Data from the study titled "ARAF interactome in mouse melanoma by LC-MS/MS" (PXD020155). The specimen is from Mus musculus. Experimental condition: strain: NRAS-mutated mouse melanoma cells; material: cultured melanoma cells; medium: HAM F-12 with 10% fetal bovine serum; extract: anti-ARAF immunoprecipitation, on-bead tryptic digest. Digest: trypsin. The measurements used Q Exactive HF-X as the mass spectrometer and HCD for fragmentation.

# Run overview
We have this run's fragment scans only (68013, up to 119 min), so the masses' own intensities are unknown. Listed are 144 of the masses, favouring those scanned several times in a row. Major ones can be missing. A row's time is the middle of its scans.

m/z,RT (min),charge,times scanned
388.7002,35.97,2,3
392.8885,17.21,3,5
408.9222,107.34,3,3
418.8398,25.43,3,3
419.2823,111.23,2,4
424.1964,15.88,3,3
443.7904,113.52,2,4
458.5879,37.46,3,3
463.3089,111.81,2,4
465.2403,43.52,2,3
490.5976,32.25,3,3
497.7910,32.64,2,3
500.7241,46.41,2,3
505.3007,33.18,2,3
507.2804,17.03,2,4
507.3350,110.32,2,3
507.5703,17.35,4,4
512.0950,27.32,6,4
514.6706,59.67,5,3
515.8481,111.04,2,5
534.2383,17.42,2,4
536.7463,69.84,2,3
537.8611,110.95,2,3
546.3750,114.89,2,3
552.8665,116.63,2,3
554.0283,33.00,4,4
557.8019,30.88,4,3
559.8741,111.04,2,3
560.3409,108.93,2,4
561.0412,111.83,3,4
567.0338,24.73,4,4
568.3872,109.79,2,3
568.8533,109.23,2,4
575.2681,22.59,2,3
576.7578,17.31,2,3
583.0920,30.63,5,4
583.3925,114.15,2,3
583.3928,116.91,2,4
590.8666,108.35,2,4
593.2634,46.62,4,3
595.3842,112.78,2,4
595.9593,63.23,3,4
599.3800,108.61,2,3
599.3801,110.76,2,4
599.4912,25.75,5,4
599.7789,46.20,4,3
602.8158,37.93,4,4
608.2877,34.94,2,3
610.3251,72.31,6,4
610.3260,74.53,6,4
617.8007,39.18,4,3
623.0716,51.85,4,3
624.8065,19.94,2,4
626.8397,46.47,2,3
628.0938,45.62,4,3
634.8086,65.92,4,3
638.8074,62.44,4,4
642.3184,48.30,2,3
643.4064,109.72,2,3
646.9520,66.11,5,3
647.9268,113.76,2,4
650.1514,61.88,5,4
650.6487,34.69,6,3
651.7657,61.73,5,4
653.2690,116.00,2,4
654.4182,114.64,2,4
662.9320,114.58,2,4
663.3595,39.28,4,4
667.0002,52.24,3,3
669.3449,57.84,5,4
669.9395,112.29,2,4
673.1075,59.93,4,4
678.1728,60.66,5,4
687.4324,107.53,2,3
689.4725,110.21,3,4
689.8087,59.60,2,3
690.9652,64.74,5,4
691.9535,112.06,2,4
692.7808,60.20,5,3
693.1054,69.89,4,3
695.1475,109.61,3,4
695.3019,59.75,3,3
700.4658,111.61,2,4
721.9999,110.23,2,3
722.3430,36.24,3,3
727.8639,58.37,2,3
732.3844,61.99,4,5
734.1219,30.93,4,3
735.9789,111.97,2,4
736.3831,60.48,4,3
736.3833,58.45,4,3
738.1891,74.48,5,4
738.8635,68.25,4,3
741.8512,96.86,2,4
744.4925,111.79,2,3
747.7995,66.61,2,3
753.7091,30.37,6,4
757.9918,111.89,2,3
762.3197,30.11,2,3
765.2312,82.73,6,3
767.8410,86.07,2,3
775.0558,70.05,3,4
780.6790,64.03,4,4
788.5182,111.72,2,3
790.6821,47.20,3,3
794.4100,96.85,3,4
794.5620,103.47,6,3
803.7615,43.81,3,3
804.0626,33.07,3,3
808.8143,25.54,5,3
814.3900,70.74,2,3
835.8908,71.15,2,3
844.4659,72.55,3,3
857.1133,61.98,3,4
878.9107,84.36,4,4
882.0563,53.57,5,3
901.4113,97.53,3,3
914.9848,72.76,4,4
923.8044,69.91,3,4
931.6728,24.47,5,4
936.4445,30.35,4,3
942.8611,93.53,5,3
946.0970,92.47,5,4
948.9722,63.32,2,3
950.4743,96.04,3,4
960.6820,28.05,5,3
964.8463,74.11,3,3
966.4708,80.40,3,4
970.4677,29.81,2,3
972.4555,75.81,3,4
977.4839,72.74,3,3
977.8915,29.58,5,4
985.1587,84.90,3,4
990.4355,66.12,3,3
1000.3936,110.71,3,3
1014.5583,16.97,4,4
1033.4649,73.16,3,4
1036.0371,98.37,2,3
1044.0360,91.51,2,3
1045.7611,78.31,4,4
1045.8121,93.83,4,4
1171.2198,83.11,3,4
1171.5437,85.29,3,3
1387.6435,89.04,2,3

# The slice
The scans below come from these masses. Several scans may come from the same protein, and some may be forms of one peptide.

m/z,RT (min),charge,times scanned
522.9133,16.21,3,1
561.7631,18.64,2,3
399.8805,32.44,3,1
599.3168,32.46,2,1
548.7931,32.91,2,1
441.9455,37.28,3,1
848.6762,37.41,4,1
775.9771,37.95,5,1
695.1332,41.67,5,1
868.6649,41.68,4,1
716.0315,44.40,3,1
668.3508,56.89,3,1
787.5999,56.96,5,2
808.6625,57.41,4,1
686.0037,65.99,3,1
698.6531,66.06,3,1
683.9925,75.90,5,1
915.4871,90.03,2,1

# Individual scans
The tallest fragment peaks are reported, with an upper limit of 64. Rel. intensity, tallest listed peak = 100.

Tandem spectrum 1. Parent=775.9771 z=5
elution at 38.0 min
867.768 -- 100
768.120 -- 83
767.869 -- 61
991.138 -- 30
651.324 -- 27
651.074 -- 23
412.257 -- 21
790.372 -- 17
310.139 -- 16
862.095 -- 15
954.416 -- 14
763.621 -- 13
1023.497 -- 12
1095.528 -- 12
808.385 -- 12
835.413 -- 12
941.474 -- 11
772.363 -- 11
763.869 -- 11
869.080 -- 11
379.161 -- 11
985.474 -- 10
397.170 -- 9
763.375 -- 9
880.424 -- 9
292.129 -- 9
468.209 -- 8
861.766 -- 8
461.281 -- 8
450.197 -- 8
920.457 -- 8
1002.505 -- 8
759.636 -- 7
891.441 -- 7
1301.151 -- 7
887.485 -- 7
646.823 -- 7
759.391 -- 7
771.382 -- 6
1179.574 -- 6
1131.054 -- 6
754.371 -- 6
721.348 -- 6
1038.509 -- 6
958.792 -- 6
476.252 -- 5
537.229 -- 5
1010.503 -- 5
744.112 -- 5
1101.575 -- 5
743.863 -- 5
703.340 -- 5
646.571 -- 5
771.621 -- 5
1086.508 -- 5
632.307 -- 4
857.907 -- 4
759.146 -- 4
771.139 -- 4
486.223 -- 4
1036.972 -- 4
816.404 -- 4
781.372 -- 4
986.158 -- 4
Fragment ions: 292.13 -> int YQ, 310.14 -> int PPD, 379.16 -> int YQS, 397.17 -> int SPPD, 412.26 -> y4, 450.20 -> int AYQS, 468.21 -> int PPDSA, 476.25 -> b4, 632.31 -> b6-H2O, 703.34 -> b7-H2O, 721.35 -> b7, 754.37 -> y23^3, 772.36 -> precursor-H2O^5, 790.37 -> b8-H2O, 808.39 -> b8, 816.40 -> y25^3, 835.41 -> y26^3, 867.77 -> y27^3, 887.49 -> y9, 891.44 -> y28^3, 920.46 -> y29^3, 941.47 -> y19^2, 958.79 -> b30^3, 985.47 -> b10-NH3, 991.14 -> y31^3, 1002.51 -> b10, 1023.50 -> y32^3, 1038.51 -> y21^2, 1095.53 -> y22^2, 1101.58 -> y11, 1131.05 -> y23^2, 1301.15 -> y27^2
Top hit: IAYQSSASPPDSAPGSVANGHGGGRSQHTVDTTSSVPAPK
Probability correct: 90%
Protein: Ubiquitin-associated protein 2 (Ubap2, Q91VX2)

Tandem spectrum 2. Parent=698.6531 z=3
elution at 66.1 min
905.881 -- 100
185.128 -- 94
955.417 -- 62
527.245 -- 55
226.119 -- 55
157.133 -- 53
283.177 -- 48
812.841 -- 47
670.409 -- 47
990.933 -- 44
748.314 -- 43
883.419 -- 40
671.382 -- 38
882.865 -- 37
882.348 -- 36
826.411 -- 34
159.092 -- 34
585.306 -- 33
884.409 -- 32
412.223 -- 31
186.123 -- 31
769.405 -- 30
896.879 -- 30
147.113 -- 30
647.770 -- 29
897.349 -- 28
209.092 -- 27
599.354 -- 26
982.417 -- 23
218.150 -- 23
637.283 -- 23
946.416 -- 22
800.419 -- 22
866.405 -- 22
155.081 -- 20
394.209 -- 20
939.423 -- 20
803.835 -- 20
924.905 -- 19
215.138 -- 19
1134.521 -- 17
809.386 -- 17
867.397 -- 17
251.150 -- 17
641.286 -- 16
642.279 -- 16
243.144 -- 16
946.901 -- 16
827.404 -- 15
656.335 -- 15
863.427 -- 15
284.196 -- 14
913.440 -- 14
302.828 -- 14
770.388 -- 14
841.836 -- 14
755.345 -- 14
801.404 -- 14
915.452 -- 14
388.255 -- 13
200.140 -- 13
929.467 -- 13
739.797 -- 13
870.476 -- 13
Fragment ions: 147.11 -> y1, 155.08 -> int GP, 157.13 -> a2, 159.09 -> W immonium, 185.13 -> b2, 200.14 -> y2-H2O, 218.15 -> y2, 284.20 -> b3, 388.26 -> y4, 637.28 -> y18^3, 739.80 -> y15-NH3^2, 748.31 -> y15^2, 800.42 -> y8, 803.84 -> y16-H2O^2, 812.84 -> y16^2, 896.88 -> y17-H2O^2, 905.88 -> y17^2, 946.42 -> y18-H2O^2, 946.90 -> y18-NH3^2, 955.42 -> y18^2, 982.42 -> y19-NH3^2, 990.93 -> y19^2
Top hit: LAVWEAAQNGTDEGPEGLAK with a calcium ion in place of two protons (+37.947 Da) (unlocalised)
Probability correct: 90%
Protein: Ubiquitin-associated protein 2 (Ubap2, Q91VX2)

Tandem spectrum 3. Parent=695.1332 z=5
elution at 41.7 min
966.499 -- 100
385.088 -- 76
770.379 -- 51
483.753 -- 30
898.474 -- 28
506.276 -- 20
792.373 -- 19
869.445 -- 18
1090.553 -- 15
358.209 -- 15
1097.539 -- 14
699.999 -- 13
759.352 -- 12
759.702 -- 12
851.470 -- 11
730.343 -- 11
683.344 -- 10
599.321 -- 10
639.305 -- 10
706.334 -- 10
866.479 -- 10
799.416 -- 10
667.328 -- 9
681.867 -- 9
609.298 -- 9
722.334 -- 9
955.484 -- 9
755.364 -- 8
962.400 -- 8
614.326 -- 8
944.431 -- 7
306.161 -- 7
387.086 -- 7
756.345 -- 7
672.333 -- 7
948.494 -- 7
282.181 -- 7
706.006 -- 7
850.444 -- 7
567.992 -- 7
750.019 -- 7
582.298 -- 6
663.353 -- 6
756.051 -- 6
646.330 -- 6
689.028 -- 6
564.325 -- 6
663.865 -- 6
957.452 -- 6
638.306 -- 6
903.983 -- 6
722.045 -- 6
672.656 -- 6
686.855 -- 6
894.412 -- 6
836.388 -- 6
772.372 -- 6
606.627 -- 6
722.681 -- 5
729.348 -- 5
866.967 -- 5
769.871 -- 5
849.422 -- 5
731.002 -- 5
Fragment ions: 282.18 -> b3-H2O, 358.21 -> y3, 483.75 -> y9^2, 582.30 -> y5, 609.30 -> int PVSTSH, 639.31 -> b19^3, 683.34 -> y6, 706.01 -> b21^3, 706.33 -> b21^3+i, 729.35 -> y13^2, 769.87 -> y14-H2O^2, 770.38 -> y7, 792.37 -> b23^3, 869.45 -> y8, 894.41 -> b18^2, 944.43 -> b9-H2O, 948.49 -> y9-H2O, 966.50 -> y9, 1097.54 -> y10
Top hit: VSLAS(+79.97)PNRGPPGAHGTAHQVTMQMPVSTSHPNK
Probability correct: 60%
Competing matches: VS(+79.97)LASPNRGPPGAHGTAHQVTMQMPVSTSHPNK, 15%
Same sequence; the site is what is uncertain.
Protein: Uncharacterized protein KIAA1958 homolog (Q8C4P0), if the peptide is right

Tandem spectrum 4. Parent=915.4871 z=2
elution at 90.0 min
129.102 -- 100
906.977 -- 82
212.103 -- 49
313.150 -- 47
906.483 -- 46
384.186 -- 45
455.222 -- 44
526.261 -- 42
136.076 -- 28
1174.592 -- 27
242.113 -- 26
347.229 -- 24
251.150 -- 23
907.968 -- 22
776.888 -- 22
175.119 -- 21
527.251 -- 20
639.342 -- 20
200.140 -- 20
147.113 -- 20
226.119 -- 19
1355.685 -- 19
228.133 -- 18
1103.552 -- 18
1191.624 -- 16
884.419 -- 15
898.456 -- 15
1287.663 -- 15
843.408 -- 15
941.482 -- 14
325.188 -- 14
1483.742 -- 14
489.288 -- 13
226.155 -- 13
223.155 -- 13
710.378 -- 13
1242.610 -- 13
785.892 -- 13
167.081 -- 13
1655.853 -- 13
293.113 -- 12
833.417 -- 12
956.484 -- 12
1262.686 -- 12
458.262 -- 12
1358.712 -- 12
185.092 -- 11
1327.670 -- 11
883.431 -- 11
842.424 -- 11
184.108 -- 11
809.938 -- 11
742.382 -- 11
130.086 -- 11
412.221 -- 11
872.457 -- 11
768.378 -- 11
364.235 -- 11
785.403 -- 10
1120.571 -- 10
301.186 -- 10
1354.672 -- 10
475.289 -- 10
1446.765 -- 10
Fragment ions: 167.08 -> b2-H2O, 175.12 -> y1, 185.09 -> b2, 200.14 -> int LN-CO, 228.13 -> int LN, 242.11 -> b3, 313.15 -> b4, 384.19 -> b5, 455.22 -> b6, 489.29 -> y4, 526.26 -> b7, 639.34 -> b8, 710.38 -> b9, 842.42 -> y7-H2O, 843.41 -> y7-NH3, 906.48 -> precursor-H2O^2, 906.98 -> precursor-NH3^2, 956.48 -> y8-NH3, 1103.55 -> y9-NH3, 1120.57 -> y9, 1174.59 -> y10-NH3, 1191.62 -> y10, 1287.66 -> y11-NH3, 1358.71 -> y12-NH3, 1446.77 -> y13, 1655.85 -> b17
Top hit: (+42.01)-AAGAAAALAFLNQESRAR
Probability correct: 99%
Protein: Nucleoplasmin-3 (Npm3, Q9CPP0)

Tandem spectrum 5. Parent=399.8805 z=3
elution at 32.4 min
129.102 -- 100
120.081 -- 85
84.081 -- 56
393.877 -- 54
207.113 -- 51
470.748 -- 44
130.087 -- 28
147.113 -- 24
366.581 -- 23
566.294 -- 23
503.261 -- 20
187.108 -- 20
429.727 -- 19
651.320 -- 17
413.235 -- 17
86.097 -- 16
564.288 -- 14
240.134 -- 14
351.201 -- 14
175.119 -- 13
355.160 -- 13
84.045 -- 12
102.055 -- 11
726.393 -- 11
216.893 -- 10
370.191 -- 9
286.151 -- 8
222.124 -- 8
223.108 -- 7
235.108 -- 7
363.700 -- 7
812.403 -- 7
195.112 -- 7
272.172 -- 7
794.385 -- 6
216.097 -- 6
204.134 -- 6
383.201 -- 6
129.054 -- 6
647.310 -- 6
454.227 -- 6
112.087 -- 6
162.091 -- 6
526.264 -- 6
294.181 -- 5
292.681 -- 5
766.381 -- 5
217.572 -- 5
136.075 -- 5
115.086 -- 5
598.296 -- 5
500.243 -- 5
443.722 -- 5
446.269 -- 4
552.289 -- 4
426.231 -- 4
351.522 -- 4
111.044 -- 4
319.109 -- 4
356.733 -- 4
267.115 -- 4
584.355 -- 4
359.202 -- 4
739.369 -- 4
Fragment ions: 84.05 -> E-H2O immonium, 84.08 -> K-NH3 immonium, 102.06 -> a1, 112.09 -> R-NH3 immonium, 120.08 -> F immonium, 129.10 -> y1-H2O, 130.09 -> y1-NH3, 147.11 -> y1, 240.13 -> b2-H2O, 294.18 -> y2, 355.16 -> b3-H2O, 363.70 -> y5^2, 370.19 -> b6-H2O^2, 393.88 -> precursor-H2O^3, 413.24 -> y6^2, 443.72 -> b7-H2O^2, 454.23 -> b4-H2O, 470.75 -> y7^2, 500.24 -> int DVER, 526.26 -> b8^2, 726.39 -> y5, 739.37 -> b6-H2O
Top hit: EKDVERFFK
Probability correct: 99%
Protein: Serine/arginine-rich splicing factor 5 (Srsf5, O35326)

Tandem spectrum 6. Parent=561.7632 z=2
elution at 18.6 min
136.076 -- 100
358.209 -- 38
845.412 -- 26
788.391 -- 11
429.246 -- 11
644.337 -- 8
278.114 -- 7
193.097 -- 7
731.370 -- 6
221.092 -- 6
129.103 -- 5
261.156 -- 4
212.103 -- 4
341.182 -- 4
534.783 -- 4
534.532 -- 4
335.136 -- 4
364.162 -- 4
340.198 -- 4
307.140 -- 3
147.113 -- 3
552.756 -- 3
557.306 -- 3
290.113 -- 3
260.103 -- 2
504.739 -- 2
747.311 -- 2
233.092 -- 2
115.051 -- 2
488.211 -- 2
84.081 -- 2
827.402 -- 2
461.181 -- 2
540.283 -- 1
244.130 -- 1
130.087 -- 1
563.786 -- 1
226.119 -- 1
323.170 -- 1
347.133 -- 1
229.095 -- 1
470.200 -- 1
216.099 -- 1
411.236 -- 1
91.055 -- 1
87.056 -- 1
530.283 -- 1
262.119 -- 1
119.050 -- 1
Fragment ions: 84.08 -> K-NH3 immonium, 87.06 -> a2, 115.05 -> b2, 129.10 -> y1-H2O, 130.09 -> y1-NH3, 136.08 -> Y immonium, 147.11 -> y1, 193.10 -> int GY-CO, 212.10 -> int PN, 216.10 -> int SQ, 221.09 -> int GY, 244.13 -> y2-NH3, 260.10 -> b3-H2O, 261.16 -> y2, 278.11 -> b3, 307.14 -> a4, 335.14 -> b4, 340.20 -> y3-H2O, 341.18 -> y3-NH3, 358.21 -> y3, 411.24 -> y4-H2O, 429.25 -> y4, 461.18 -> b6-H2O, 504.74 -> y10^2, 540.28 -> y5-NH3, 552.76 -> precursor-H2O^2, 557.31 -> y5, 644.34 -> y6, 731.37 -> y7, 747.31 -> b9-H2O, 788.39 -> y8, 827.40 -> y9-H2O, 845.41 -> y9
Top hit: GGYGGSSQAPNK
Probability correct: 99%
Protein: Ubiquitin-associated protein 2 (Ubap2, Q91VX2)

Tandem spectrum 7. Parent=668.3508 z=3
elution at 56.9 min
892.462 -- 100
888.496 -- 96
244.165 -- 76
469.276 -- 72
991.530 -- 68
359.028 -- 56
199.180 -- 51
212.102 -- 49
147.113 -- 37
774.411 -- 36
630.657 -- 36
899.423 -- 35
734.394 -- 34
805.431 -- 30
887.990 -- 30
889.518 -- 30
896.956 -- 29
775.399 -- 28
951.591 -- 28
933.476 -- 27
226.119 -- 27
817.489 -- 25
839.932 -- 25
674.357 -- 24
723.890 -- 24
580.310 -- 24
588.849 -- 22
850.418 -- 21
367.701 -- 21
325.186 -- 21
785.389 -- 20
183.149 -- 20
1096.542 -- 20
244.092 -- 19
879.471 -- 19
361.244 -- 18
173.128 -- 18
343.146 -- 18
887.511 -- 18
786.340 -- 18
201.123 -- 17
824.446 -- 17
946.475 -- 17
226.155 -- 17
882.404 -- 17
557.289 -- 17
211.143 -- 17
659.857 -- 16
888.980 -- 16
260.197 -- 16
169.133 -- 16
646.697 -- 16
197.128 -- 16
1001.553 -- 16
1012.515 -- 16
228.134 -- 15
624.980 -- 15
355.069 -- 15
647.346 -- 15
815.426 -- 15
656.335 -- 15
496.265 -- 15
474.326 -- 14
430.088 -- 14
Fragment ions: 147.11 -> y1, 173.13 -> int TV-CO, 183.15 -> a2, 201.12 -> int TV, 211.14 -> b2, 212.10 -> int PN, 226.12 -> int QP, 226.16 -> y2-H2O, 228.13 -> int NI, 244.09 -> int EN, 244.17 -> y2, 325.19 -> b3, 343.15 -> int PNM, 367.70 -> y6^2, 469.28 -> y4, 496.27 -> y9^2, 580.31 -> y5-NH3, 630.66 -> y17^3, 656.34 -> b6, 674.36 -> y12^2, 723.89 -> y13^2, 734.39 -> y6, 774.41 -> y14^2, 785.39 -> b7, 805.43 -> y7, 839.93 -> y15^2, 882.40 -> b8-NH3, 892.46 -> y8, 896.96 -> y16^2, 899.42 -> b8, 991.53 -> y9, 1012.52 -> b9
Top hit: LPNMTVENIVSAHQPQPK
Probability correct: 99%
Protein: Ubiquitin-associated protein 2 (Ubap2, Q91VX2)

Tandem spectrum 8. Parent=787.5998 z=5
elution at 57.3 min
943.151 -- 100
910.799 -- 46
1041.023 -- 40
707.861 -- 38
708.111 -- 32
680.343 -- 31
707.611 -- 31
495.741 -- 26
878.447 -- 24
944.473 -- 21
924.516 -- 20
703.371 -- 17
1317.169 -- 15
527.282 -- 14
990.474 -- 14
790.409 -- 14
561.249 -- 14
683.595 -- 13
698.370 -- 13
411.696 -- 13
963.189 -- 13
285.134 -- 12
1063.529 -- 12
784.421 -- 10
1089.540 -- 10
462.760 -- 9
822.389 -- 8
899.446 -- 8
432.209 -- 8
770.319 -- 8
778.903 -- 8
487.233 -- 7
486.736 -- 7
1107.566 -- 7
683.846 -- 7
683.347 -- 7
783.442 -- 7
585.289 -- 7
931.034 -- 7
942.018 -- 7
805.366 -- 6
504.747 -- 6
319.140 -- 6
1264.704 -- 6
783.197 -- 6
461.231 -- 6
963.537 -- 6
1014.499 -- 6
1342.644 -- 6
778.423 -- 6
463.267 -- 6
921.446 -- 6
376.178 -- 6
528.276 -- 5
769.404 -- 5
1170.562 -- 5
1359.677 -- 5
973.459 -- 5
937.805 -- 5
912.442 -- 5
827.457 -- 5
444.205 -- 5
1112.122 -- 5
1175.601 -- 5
Fragment ions: 376.18 -> b6^2, 411.70 -> b7^2, 461.23 -> b8^2, 495.74 -> b9-H2O^2, 504.75 -> b9^2, 703.37 -> y7, 805.37 -> b7-NH3, 822.39 -> b7, 878.45 -> y26^3, 910.80 -> y27^3, 921.45 -> b8, 943.15 -> y28^3, 990.47 -> b9-H2O, 1089.54 -> b10-H2O, 1107.57 -> b10, 1317.17 -> y26^2
Top hit: QQHQTQAVSVPPPGLESFSSLAKPRESTAGDGPSTVSR
Probability correct: 60%
Protein: Ubiquitin-associated protein 2 (Ubap2, Q91VX2), if the peptide is right

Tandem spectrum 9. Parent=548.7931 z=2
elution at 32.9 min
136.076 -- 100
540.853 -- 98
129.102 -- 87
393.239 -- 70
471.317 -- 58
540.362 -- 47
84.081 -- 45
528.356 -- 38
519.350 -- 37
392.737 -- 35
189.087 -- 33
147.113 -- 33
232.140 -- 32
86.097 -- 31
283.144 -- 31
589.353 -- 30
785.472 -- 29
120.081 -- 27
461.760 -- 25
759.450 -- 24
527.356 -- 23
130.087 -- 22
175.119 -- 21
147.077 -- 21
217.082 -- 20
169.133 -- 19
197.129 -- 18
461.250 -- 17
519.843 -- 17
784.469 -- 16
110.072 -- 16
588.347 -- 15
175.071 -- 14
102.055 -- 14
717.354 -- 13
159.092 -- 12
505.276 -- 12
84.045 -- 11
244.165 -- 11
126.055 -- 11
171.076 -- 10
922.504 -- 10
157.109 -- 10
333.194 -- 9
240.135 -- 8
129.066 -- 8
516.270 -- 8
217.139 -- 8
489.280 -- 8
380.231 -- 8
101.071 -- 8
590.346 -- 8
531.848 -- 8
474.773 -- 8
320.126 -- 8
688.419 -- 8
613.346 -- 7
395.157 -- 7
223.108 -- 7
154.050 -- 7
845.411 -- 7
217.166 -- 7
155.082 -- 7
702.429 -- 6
Fragment ions: 84.08 -> K-NH3 immonium, 86.10 -> L/I immonium, 129.10 -> y1-H2O, 130.09 -> y1-NH3, 136.08 -> Y immonium, 147.08 -> a2, 147.11 -> y1, 159.09 -> W immonium, 175.07 -> b2, 320.13 -> b3-H2O, 333.19 -> y2, 380.23 -> y7^2, 395.16 -> b4, 461.25 -> y4, 461.76 -> y8^2, 505.28 -> y9^2, 702.43 -> y6, 759.45 -> y7
Top hit: SSYGLKGAWK
Probability correct: 99%
Protein: Ubiquitin-associated protein 2 (Ubap2, Q91VX2)

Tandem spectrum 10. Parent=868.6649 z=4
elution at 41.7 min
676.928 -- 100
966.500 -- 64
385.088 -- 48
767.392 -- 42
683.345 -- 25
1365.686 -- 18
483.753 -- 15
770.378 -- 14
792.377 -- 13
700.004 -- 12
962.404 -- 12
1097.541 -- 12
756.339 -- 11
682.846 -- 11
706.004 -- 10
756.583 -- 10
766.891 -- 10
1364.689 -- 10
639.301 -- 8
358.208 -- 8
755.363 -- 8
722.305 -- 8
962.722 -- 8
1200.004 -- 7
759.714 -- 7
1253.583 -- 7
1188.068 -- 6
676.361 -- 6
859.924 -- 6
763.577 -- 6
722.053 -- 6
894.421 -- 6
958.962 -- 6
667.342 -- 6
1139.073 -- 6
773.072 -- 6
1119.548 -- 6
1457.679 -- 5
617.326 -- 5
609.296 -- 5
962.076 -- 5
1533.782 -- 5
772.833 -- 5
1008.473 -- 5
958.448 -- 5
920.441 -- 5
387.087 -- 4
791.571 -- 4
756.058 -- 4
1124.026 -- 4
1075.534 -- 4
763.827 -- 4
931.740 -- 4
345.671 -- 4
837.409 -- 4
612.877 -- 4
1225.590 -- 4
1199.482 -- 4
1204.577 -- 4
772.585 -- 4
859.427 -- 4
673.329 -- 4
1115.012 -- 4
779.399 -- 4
Fragment ions: 358.21 -> y3, 483.75 -> y9^2, 609.30 -> int PVSTSH, 639.30 -> b19^3, 683.35 -> y6, 706.00 -> b21^3, 770.38 -> y7, 792.38 -> b23^3, 837.41 -> y24^3, 894.42 -> b18^2, 958.45 -> b19^2, 966.50 -> y9, 1097.54 -> y10, 1115.01 -> b22-H2O^2, 1124.03 -> b22^2, 1139.07 -> b23-H3PO4^2, 1188.07 -> b23^2, 1204.58 -> b24-H3PO4^2, 1225.59 -> y11, 1253.58 -> b24^2, 1457.68 -> y13
Top hit: VSLAS(+79.97)PNRGPPGAHGTAHQVTMQMPVSTSHPNK
Probability correct: 70%
Competing matches: VS(+79.97)LASPNRGPPGAHGTAHQVTMQMPVSTSHPNK, 15%
Same sequence; the site is what is uncertain.
Protein: Uncharacterized protein KIAA1958 homolog (Q8C4P0)

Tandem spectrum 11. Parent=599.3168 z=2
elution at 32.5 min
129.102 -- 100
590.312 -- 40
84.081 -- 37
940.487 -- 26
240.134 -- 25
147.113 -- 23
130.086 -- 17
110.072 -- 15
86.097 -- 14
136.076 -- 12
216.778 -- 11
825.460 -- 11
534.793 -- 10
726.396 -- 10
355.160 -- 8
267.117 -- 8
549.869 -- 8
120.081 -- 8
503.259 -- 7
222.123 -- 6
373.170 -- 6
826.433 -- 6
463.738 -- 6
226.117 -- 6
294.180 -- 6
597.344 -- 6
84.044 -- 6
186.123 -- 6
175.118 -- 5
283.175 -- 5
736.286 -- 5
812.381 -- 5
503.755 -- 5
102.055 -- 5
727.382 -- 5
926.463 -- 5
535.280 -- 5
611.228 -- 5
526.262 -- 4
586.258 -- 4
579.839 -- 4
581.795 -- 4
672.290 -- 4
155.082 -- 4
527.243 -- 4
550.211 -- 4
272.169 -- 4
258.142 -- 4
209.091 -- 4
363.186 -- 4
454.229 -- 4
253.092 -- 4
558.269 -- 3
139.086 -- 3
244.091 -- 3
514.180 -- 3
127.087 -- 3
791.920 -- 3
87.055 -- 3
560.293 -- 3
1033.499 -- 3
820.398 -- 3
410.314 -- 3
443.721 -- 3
The same neutral mass as scan 5, at another charge and at about the same time. Shared peaks include scan 5's b8^2, y1, y2 and y5.
Fragment ions: 84.04 -> E-H2O immonium, 84.08 -> K-NH3 immonium, 102.06 -> a1, 120.08 -> F immonium, 129.10 -> y1-H2O, 130.09 -> y1-NH3, 147.11 -> y1, 240.13 -> b2-H2O, 258.14 -> b2, 294.18 -> y2, 355.16 -> b3-H2O, 373.17 -> b3, 443.72 -> b7-H2O^2, 454.23 -> b4-H2O, 526.26 -> b8^2, 534.79 -> y8^2, 590.31 -> precursor-H2O^2, 597.34 -> y4, 726.40 -> y5, 825.46 -> y6, 940.49 -> y7, 1033.50 -> b8-H2O
Top hit: EKDVERFFK
Probability correct: 99%
Protein: Serine/arginine-rich splicing factor 5 (Srsf5, O35326)

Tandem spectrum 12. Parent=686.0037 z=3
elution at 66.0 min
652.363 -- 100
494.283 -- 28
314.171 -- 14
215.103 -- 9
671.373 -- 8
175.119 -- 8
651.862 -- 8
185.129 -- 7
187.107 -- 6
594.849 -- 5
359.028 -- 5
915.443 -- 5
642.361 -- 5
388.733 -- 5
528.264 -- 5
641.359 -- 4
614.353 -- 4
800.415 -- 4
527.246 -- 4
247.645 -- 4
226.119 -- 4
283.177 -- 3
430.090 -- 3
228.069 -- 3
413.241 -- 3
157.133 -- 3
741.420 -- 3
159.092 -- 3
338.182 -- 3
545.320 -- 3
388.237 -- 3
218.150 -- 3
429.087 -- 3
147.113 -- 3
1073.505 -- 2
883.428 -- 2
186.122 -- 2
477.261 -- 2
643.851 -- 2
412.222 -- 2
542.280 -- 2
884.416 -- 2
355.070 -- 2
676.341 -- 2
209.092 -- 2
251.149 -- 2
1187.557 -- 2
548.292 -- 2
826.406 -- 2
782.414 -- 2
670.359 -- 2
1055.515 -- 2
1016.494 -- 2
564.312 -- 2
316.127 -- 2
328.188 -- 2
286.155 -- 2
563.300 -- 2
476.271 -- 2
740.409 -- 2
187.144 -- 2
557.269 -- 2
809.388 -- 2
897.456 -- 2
Compared with scan 2, the neutral mass is about 37.95 Da lighter. Shared peaks include that scan's b2, y1, y2 and y8.
Fragment ions: 147.11 -> y1, 157.13 -> a2, 159.09 -> W immonium, 185.13 -> b2, 218.15 -> y2, 614.35 -> y6, 642.36 -> a6, 670.36 -> b6, 671.37 -> y7, 782.41 -> y8-H2O, 800.42 -> y8, 915.44 -> y9, 1016.49 -> y10, 1073.51 -> y11, 1187.56 -> y12
Top hit: LAVWEAAQNGTDEGPEGLAK
Probability correct: 99%
Protein: Ubiquitin-associated protein 2 (Ubap2, Q91VX2)

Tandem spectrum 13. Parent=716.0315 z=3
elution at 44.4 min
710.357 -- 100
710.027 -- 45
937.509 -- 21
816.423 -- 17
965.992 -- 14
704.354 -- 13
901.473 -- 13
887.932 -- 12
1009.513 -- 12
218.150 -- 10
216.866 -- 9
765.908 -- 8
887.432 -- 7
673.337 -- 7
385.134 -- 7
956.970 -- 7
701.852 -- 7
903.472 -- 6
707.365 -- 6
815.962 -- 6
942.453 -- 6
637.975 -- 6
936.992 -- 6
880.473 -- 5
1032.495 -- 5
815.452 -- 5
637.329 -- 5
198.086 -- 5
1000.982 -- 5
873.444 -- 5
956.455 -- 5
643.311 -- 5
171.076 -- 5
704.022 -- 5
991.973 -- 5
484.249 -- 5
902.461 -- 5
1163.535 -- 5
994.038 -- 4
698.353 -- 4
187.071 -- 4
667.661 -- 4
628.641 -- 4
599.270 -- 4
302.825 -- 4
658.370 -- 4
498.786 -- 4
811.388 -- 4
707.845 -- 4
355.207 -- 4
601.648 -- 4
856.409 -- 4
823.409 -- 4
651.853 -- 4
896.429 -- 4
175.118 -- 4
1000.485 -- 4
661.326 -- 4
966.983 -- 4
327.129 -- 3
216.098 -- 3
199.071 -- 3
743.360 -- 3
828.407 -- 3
Fragment ions: 187.07 -> int EG, 198.09 -> b2-H2O, 199.07 -> b2-NH3, 216.10 -> b2, 218.15 -> y2, 327.13 -> b3-H2O, 355.21 -> y3, 385.13 -> b4-NH3, 484.25 -> y4, 599.27 -> b6-NH3, 637.33 -> y10^2, 701.85 -> y11^2, 710.03 -> precursor-H2O^3, 710.36 -> precursor-NH3^3, 765.91 -> y12^2, 816.42 -> y13^2, 823.41 -> b14-NH3^2, 856.41 -> b8-NH3, 887.43 -> b15-H2O^2, 887.93 -> b15-NH3^2, 896.43 -> b15^2, 901.47 -> y15^2, 956.46 -> b16-NH3^2, 965.99 -> y16^2, 991.97 -> b17-NH3^2, 1000.49 -> b17^2, 1000.98 -> b17^2+i, 1009.51 -> y17^2
Top hit: QSEGLTKEYDRLLEEHAK
Probability correct: 99%
Protein: B-cell receptor-associated protein 31 (Bcap31, Q61335)

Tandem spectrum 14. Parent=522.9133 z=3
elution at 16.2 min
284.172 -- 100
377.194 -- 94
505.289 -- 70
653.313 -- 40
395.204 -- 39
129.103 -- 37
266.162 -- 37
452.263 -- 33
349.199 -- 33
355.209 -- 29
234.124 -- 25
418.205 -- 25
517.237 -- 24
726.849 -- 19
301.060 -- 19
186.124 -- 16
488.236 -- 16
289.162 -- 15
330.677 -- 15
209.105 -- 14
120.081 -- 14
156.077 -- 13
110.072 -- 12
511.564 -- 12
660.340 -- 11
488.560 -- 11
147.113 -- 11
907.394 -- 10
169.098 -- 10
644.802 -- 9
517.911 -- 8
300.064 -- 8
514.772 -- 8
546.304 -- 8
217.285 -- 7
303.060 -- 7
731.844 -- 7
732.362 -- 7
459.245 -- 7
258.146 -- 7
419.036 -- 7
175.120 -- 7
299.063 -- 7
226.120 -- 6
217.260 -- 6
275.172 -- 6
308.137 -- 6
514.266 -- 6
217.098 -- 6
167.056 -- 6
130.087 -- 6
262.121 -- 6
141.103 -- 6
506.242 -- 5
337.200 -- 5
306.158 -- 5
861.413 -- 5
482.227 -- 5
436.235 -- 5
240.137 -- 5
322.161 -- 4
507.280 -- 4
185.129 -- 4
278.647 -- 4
Fragment ions: 120.08 -> F immonium, 175.12 -> y1, 234.12 -> a2, 262.12 -> b2, 289.16 -> y2, 322.16 -> y5-NH3^2, 330.68 -> y5^2, 418.21 -> y3, 482.23 -> y8^2, 517.24 -> precursor-NH3^3, 546.30 -> y4, 644.80 -> y11-NH3^2, 653.31 -> y11^2, 660.34 -> y5, 726.85 -> y12^2, 907.39 -> b8
Top hit: NFGRESSENKENR
Probability correct: 99%
Protein: Ubiquitin-associated protein 2 (Ubap2, Q91VX2)

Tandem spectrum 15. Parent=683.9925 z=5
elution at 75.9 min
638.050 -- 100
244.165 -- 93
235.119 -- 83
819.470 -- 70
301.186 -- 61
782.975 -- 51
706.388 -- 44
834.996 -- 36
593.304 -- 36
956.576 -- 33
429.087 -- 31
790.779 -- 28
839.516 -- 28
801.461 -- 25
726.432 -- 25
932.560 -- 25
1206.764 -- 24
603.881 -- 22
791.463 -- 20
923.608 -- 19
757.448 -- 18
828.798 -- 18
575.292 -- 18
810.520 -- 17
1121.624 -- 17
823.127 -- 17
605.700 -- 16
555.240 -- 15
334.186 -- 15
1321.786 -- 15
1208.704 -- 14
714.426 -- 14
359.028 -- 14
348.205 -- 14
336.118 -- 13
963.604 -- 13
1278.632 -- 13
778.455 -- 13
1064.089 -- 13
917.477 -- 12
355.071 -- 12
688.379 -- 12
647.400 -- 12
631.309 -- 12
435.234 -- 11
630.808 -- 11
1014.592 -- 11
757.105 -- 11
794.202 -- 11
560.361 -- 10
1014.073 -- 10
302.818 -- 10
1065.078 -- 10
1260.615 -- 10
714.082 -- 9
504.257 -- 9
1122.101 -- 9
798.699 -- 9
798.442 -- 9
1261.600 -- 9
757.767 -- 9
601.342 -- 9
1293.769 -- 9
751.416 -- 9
Fragment ions: 235.12 -> int PH, 244.17 -> y2, 334.19 -> int PHV, 348.21 -> int IPH, 435.23 -> int PHVT, 560.36 -> b5, 593.30 -> int PHVTSA, 603.88 -> y11^2, 605.70 -> y17^3, 638.05 -> y18^3, 647.40 -> y12^2, 714.08 -> y20^3, 726.43 -> y14^2, 757.11 -> y21^3, 782.98 -> y15^2, 790.78 -> y22^3, 801.46 -> b8-H2O, 810.52 -> y7, 819.47 -> b8, 828.80 -> y23^3, 839.52 -> y16^2, 923.61 -> y8, 932.56 -> b9, 956.58 -> y18^2, 1014.07 -> y19^2, 1206.76 -> y11, 1293.77 -> y12
Top hit: LIPHVTSAINTELDPHILSASPSVISRPIIPK
Probability correct: 99%
Protein: Uncharacterized protein KIAA1958 homolog (Q8C4P0)

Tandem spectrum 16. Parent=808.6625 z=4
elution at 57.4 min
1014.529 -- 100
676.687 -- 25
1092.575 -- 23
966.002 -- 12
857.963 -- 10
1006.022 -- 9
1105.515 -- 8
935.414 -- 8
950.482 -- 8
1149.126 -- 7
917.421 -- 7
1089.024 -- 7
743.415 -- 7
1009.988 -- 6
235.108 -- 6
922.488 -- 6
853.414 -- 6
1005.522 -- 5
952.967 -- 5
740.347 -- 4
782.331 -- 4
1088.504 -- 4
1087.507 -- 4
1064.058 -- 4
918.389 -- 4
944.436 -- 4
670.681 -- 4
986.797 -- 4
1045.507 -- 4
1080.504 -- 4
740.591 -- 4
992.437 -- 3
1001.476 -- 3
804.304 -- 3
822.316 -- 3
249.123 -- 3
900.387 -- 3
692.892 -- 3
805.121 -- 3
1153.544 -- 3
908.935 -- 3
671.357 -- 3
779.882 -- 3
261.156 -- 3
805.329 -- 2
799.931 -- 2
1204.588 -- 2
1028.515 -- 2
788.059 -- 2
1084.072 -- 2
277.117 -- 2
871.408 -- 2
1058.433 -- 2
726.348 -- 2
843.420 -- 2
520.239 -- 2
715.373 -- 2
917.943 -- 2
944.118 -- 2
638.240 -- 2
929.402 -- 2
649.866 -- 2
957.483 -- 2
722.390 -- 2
Fragment ions: 235.11 -> b2, 638.24 -> b6, 676.69 -> y18^3, 692.89 -> y12^2, 743.42 -> y13^2, 804.30 -> b8-H2O, 822.32 -> b8, 857.96 -> y15^2, 918.39 -> b9-NH3, 922.49 -> y16^2, 935.41 -> b9, 957.48 -> y17-NH3^2, 966.00 -> y17^2, 1005.52 -> y18-H2O^2, 1006.02 -> y18-NH3^2, 1014.53 -> y18^2, 1064.06 -> y19^2, 1084.07 -> y20-NH3^2, 1087.51 -> b11-H2O, 1088.50 -> b11-NH3, 1092.58 -> y20^2, 1105.52 -> b11, 1149.13 -> y21^2, 1204.59 -> b12
Top hit: SFNSDSPSIIGVPSETQTSPVERYPGRPVK
Probability correct: 90%
Protein: Uncharacterized protein KIAA1958 homolog (Q8C4P0)

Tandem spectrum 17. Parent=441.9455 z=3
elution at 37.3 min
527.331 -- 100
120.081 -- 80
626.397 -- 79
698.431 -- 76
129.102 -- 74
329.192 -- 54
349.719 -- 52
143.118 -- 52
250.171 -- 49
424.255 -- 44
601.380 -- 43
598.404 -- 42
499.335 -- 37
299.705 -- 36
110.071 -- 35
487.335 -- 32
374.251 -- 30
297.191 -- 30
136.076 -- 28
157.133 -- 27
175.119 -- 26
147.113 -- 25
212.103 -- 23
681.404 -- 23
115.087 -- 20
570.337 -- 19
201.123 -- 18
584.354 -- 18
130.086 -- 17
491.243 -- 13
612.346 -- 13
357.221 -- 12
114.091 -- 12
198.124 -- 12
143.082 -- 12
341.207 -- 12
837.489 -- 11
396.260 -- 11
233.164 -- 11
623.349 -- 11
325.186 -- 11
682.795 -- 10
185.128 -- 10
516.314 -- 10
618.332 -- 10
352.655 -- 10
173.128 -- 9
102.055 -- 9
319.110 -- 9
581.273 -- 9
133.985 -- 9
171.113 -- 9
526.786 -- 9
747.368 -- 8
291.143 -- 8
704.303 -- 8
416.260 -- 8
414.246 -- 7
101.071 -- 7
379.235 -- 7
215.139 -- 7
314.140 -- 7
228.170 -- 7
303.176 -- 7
Fragment ions: 129.10 -> y1-H2O, 130.09 -> y1-NH3, 147.11 -> y1, 173.13 -> a2, 201.12 -> b2, 325.19 -> int PNL, 341.21 -> y6-NH3^2, 349.72 -> y6^2, 357.22 -> b3, 374.25 -> y3, 414.25 -> b4, 424.26 -> int IVPN, 487.34 -> y4, 499.34 -> a5, 527.33 -> b5, 584.35 -> y5-NH3, 598.40 -> a6, 601.38 -> y5, 626.40 -> b6, 681.40 -> y6-NH3, 698.43 -> y6, 837.49 -> b8
Top hit: SLRGIVPNLARK
Probability correct: 99%
Protein: Uncharacterized protein KIAA1958 homolog (Q8C4P0)

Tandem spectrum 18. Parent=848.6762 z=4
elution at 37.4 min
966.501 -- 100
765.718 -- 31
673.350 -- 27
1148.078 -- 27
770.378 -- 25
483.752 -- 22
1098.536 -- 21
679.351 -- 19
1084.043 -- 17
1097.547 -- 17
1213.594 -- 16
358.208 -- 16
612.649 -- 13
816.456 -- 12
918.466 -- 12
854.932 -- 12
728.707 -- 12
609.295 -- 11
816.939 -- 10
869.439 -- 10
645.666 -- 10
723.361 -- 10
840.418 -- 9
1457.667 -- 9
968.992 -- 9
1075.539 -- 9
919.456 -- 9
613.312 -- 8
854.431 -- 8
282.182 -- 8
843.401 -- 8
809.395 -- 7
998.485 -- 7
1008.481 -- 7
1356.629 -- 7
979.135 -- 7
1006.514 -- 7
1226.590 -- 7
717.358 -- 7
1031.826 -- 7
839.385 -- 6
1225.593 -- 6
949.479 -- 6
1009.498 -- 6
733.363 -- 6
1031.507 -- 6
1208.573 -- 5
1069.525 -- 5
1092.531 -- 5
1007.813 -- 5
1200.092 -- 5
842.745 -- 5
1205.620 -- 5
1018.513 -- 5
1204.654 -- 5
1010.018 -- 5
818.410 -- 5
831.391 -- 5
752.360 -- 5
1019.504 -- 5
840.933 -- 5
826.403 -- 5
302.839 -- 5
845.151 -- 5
Fragment ions: 282.18 -> b3-H2O, 358.21 -> y3, 483.75 -> y9^2, 609.30 -> int PVSTSH, 612.65 -> b19^3, 613.31 -> y11^2, 645.67 -> b20^3, 679.35 -> b21^3, 752.36 -> y7-H2O, 765.72 -> b23^3, 770.38 -> y7, 809.40 -> b24^3, 854.43 -> b18^2, 854.93 -> b18^2+i, 869.44 -> y8, 918.47 -> b19^2, 949.48 -> y9-NH3, 966.50 -> y9, 1007.81 -> y29^3, 1010.02 -> b21-NH3^2, 1018.51 -> b21^2, 1031.51 -> y30^3, 1075.54 -> b22-NH3^2, 1084.04 -> b22^2, 1097.55 -> y10, 1148.08 -> b23^2, 1204.65 -> b13, 1208.57 -> y11-NH3, 1213.59 -> b24^2, 1225.59 -> y11, 1226.59 -> y11+i, 1356.63 -> y12, 1457.67 -> y13
Top hit: VSLASPNRGPPGAHGTAHQVTMQMPVSTSHPNK
Probability correct: 90%
Protein: Uncharacterized protein KIAA1958 homolog (Q8C4P0)

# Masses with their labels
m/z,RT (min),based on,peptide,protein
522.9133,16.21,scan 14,NFGRESSENKENR,Ubap2
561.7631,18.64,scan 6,GGYGGSSQAPNK,Ubap2
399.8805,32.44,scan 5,EKDVERFFK,Srsf5
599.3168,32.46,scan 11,EKDVERFFK,Srsf5
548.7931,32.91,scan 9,SSYGLKGAWK,Ubap2
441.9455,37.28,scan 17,SLRGIVPNLARK,Uncharacterized protein KIAA1958 homolog (Q8C4P0)
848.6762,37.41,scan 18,VSLASPNRGPPGAHGTAHQVTMQMPVSTSHPNK,Uncharacterized protein KIAA1958 homolog (Q8C4P0)
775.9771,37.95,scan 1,IAYQSSASPPDSAPGSVANGHGGGRSQHTVDTTSSVPAPK,Ubap2
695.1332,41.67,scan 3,VSLAS(+79.97)PNRGPPGAHGTAHQVTMQMPVSTSHPNK (uncertain),"Uncharacterized protein KIAA1958 homolog (Q8C4P0), if the peptide is right"
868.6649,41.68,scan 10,VSLAS(+79.97)PNRGPPGAHGTAHQVTMQMPVSTSHPNK (site uncertain),Uncharacterized protein KIAA1958 homolog (Q8C4P0)
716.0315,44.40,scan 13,QSEGLTKEYDRLLEEHAK,Bcap31
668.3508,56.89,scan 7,LPNMTVENIVSAHQPQPK,Ubap2
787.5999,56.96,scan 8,QQHQTQAVSVPPPGLESFSSLAKPRESTAGDGPSTVSR (uncertain),"Ubap2, if the peptide is right"
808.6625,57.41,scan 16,SFNSDSPSIIGVPSETQTSPVERYPGRPVK,Uncharacterized protein KIAA1958 homolog (Q8C4P0)
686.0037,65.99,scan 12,LAVWEAAQNGTDEGPEGLAK,Ubap2
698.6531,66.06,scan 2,LAVWEAAQNGTDEGPEGLAK with a calcium ion in place of two protons (+37.947 Da); the site is not settled,Ubap2
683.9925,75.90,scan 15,LIPHVTSAINTELDPHILSASPSVISRPIIPK,Uncharacterized protein KIAA1958 homolog (Q8C4P0)
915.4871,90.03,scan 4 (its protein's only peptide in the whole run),(+42.01)-AAGAAAALAFLNQESRAR,Npm3 (rests on one peptide)

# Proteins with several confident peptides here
- Scans 1, 2, 6, 7, 9, 12 and 14: 6 peptides of Ubiquitin-associated protein 2 (Ubap2, Q91VX2). These scans cover residues 108-120, 212-231, 243-252, 484-501, 627-666 and 996-1007 of its 1132 residues. Scan 8 may belong here too.
- Scans 10, 15, 16, 17 and 18: 4 peptides of Uncharacterized protein KIAA1958 homolog (Q8C4P0). These scans cover residues 79-108, 252-283, 287-319 and 677-688 of its 716 residues. Scan 3 may belong here too.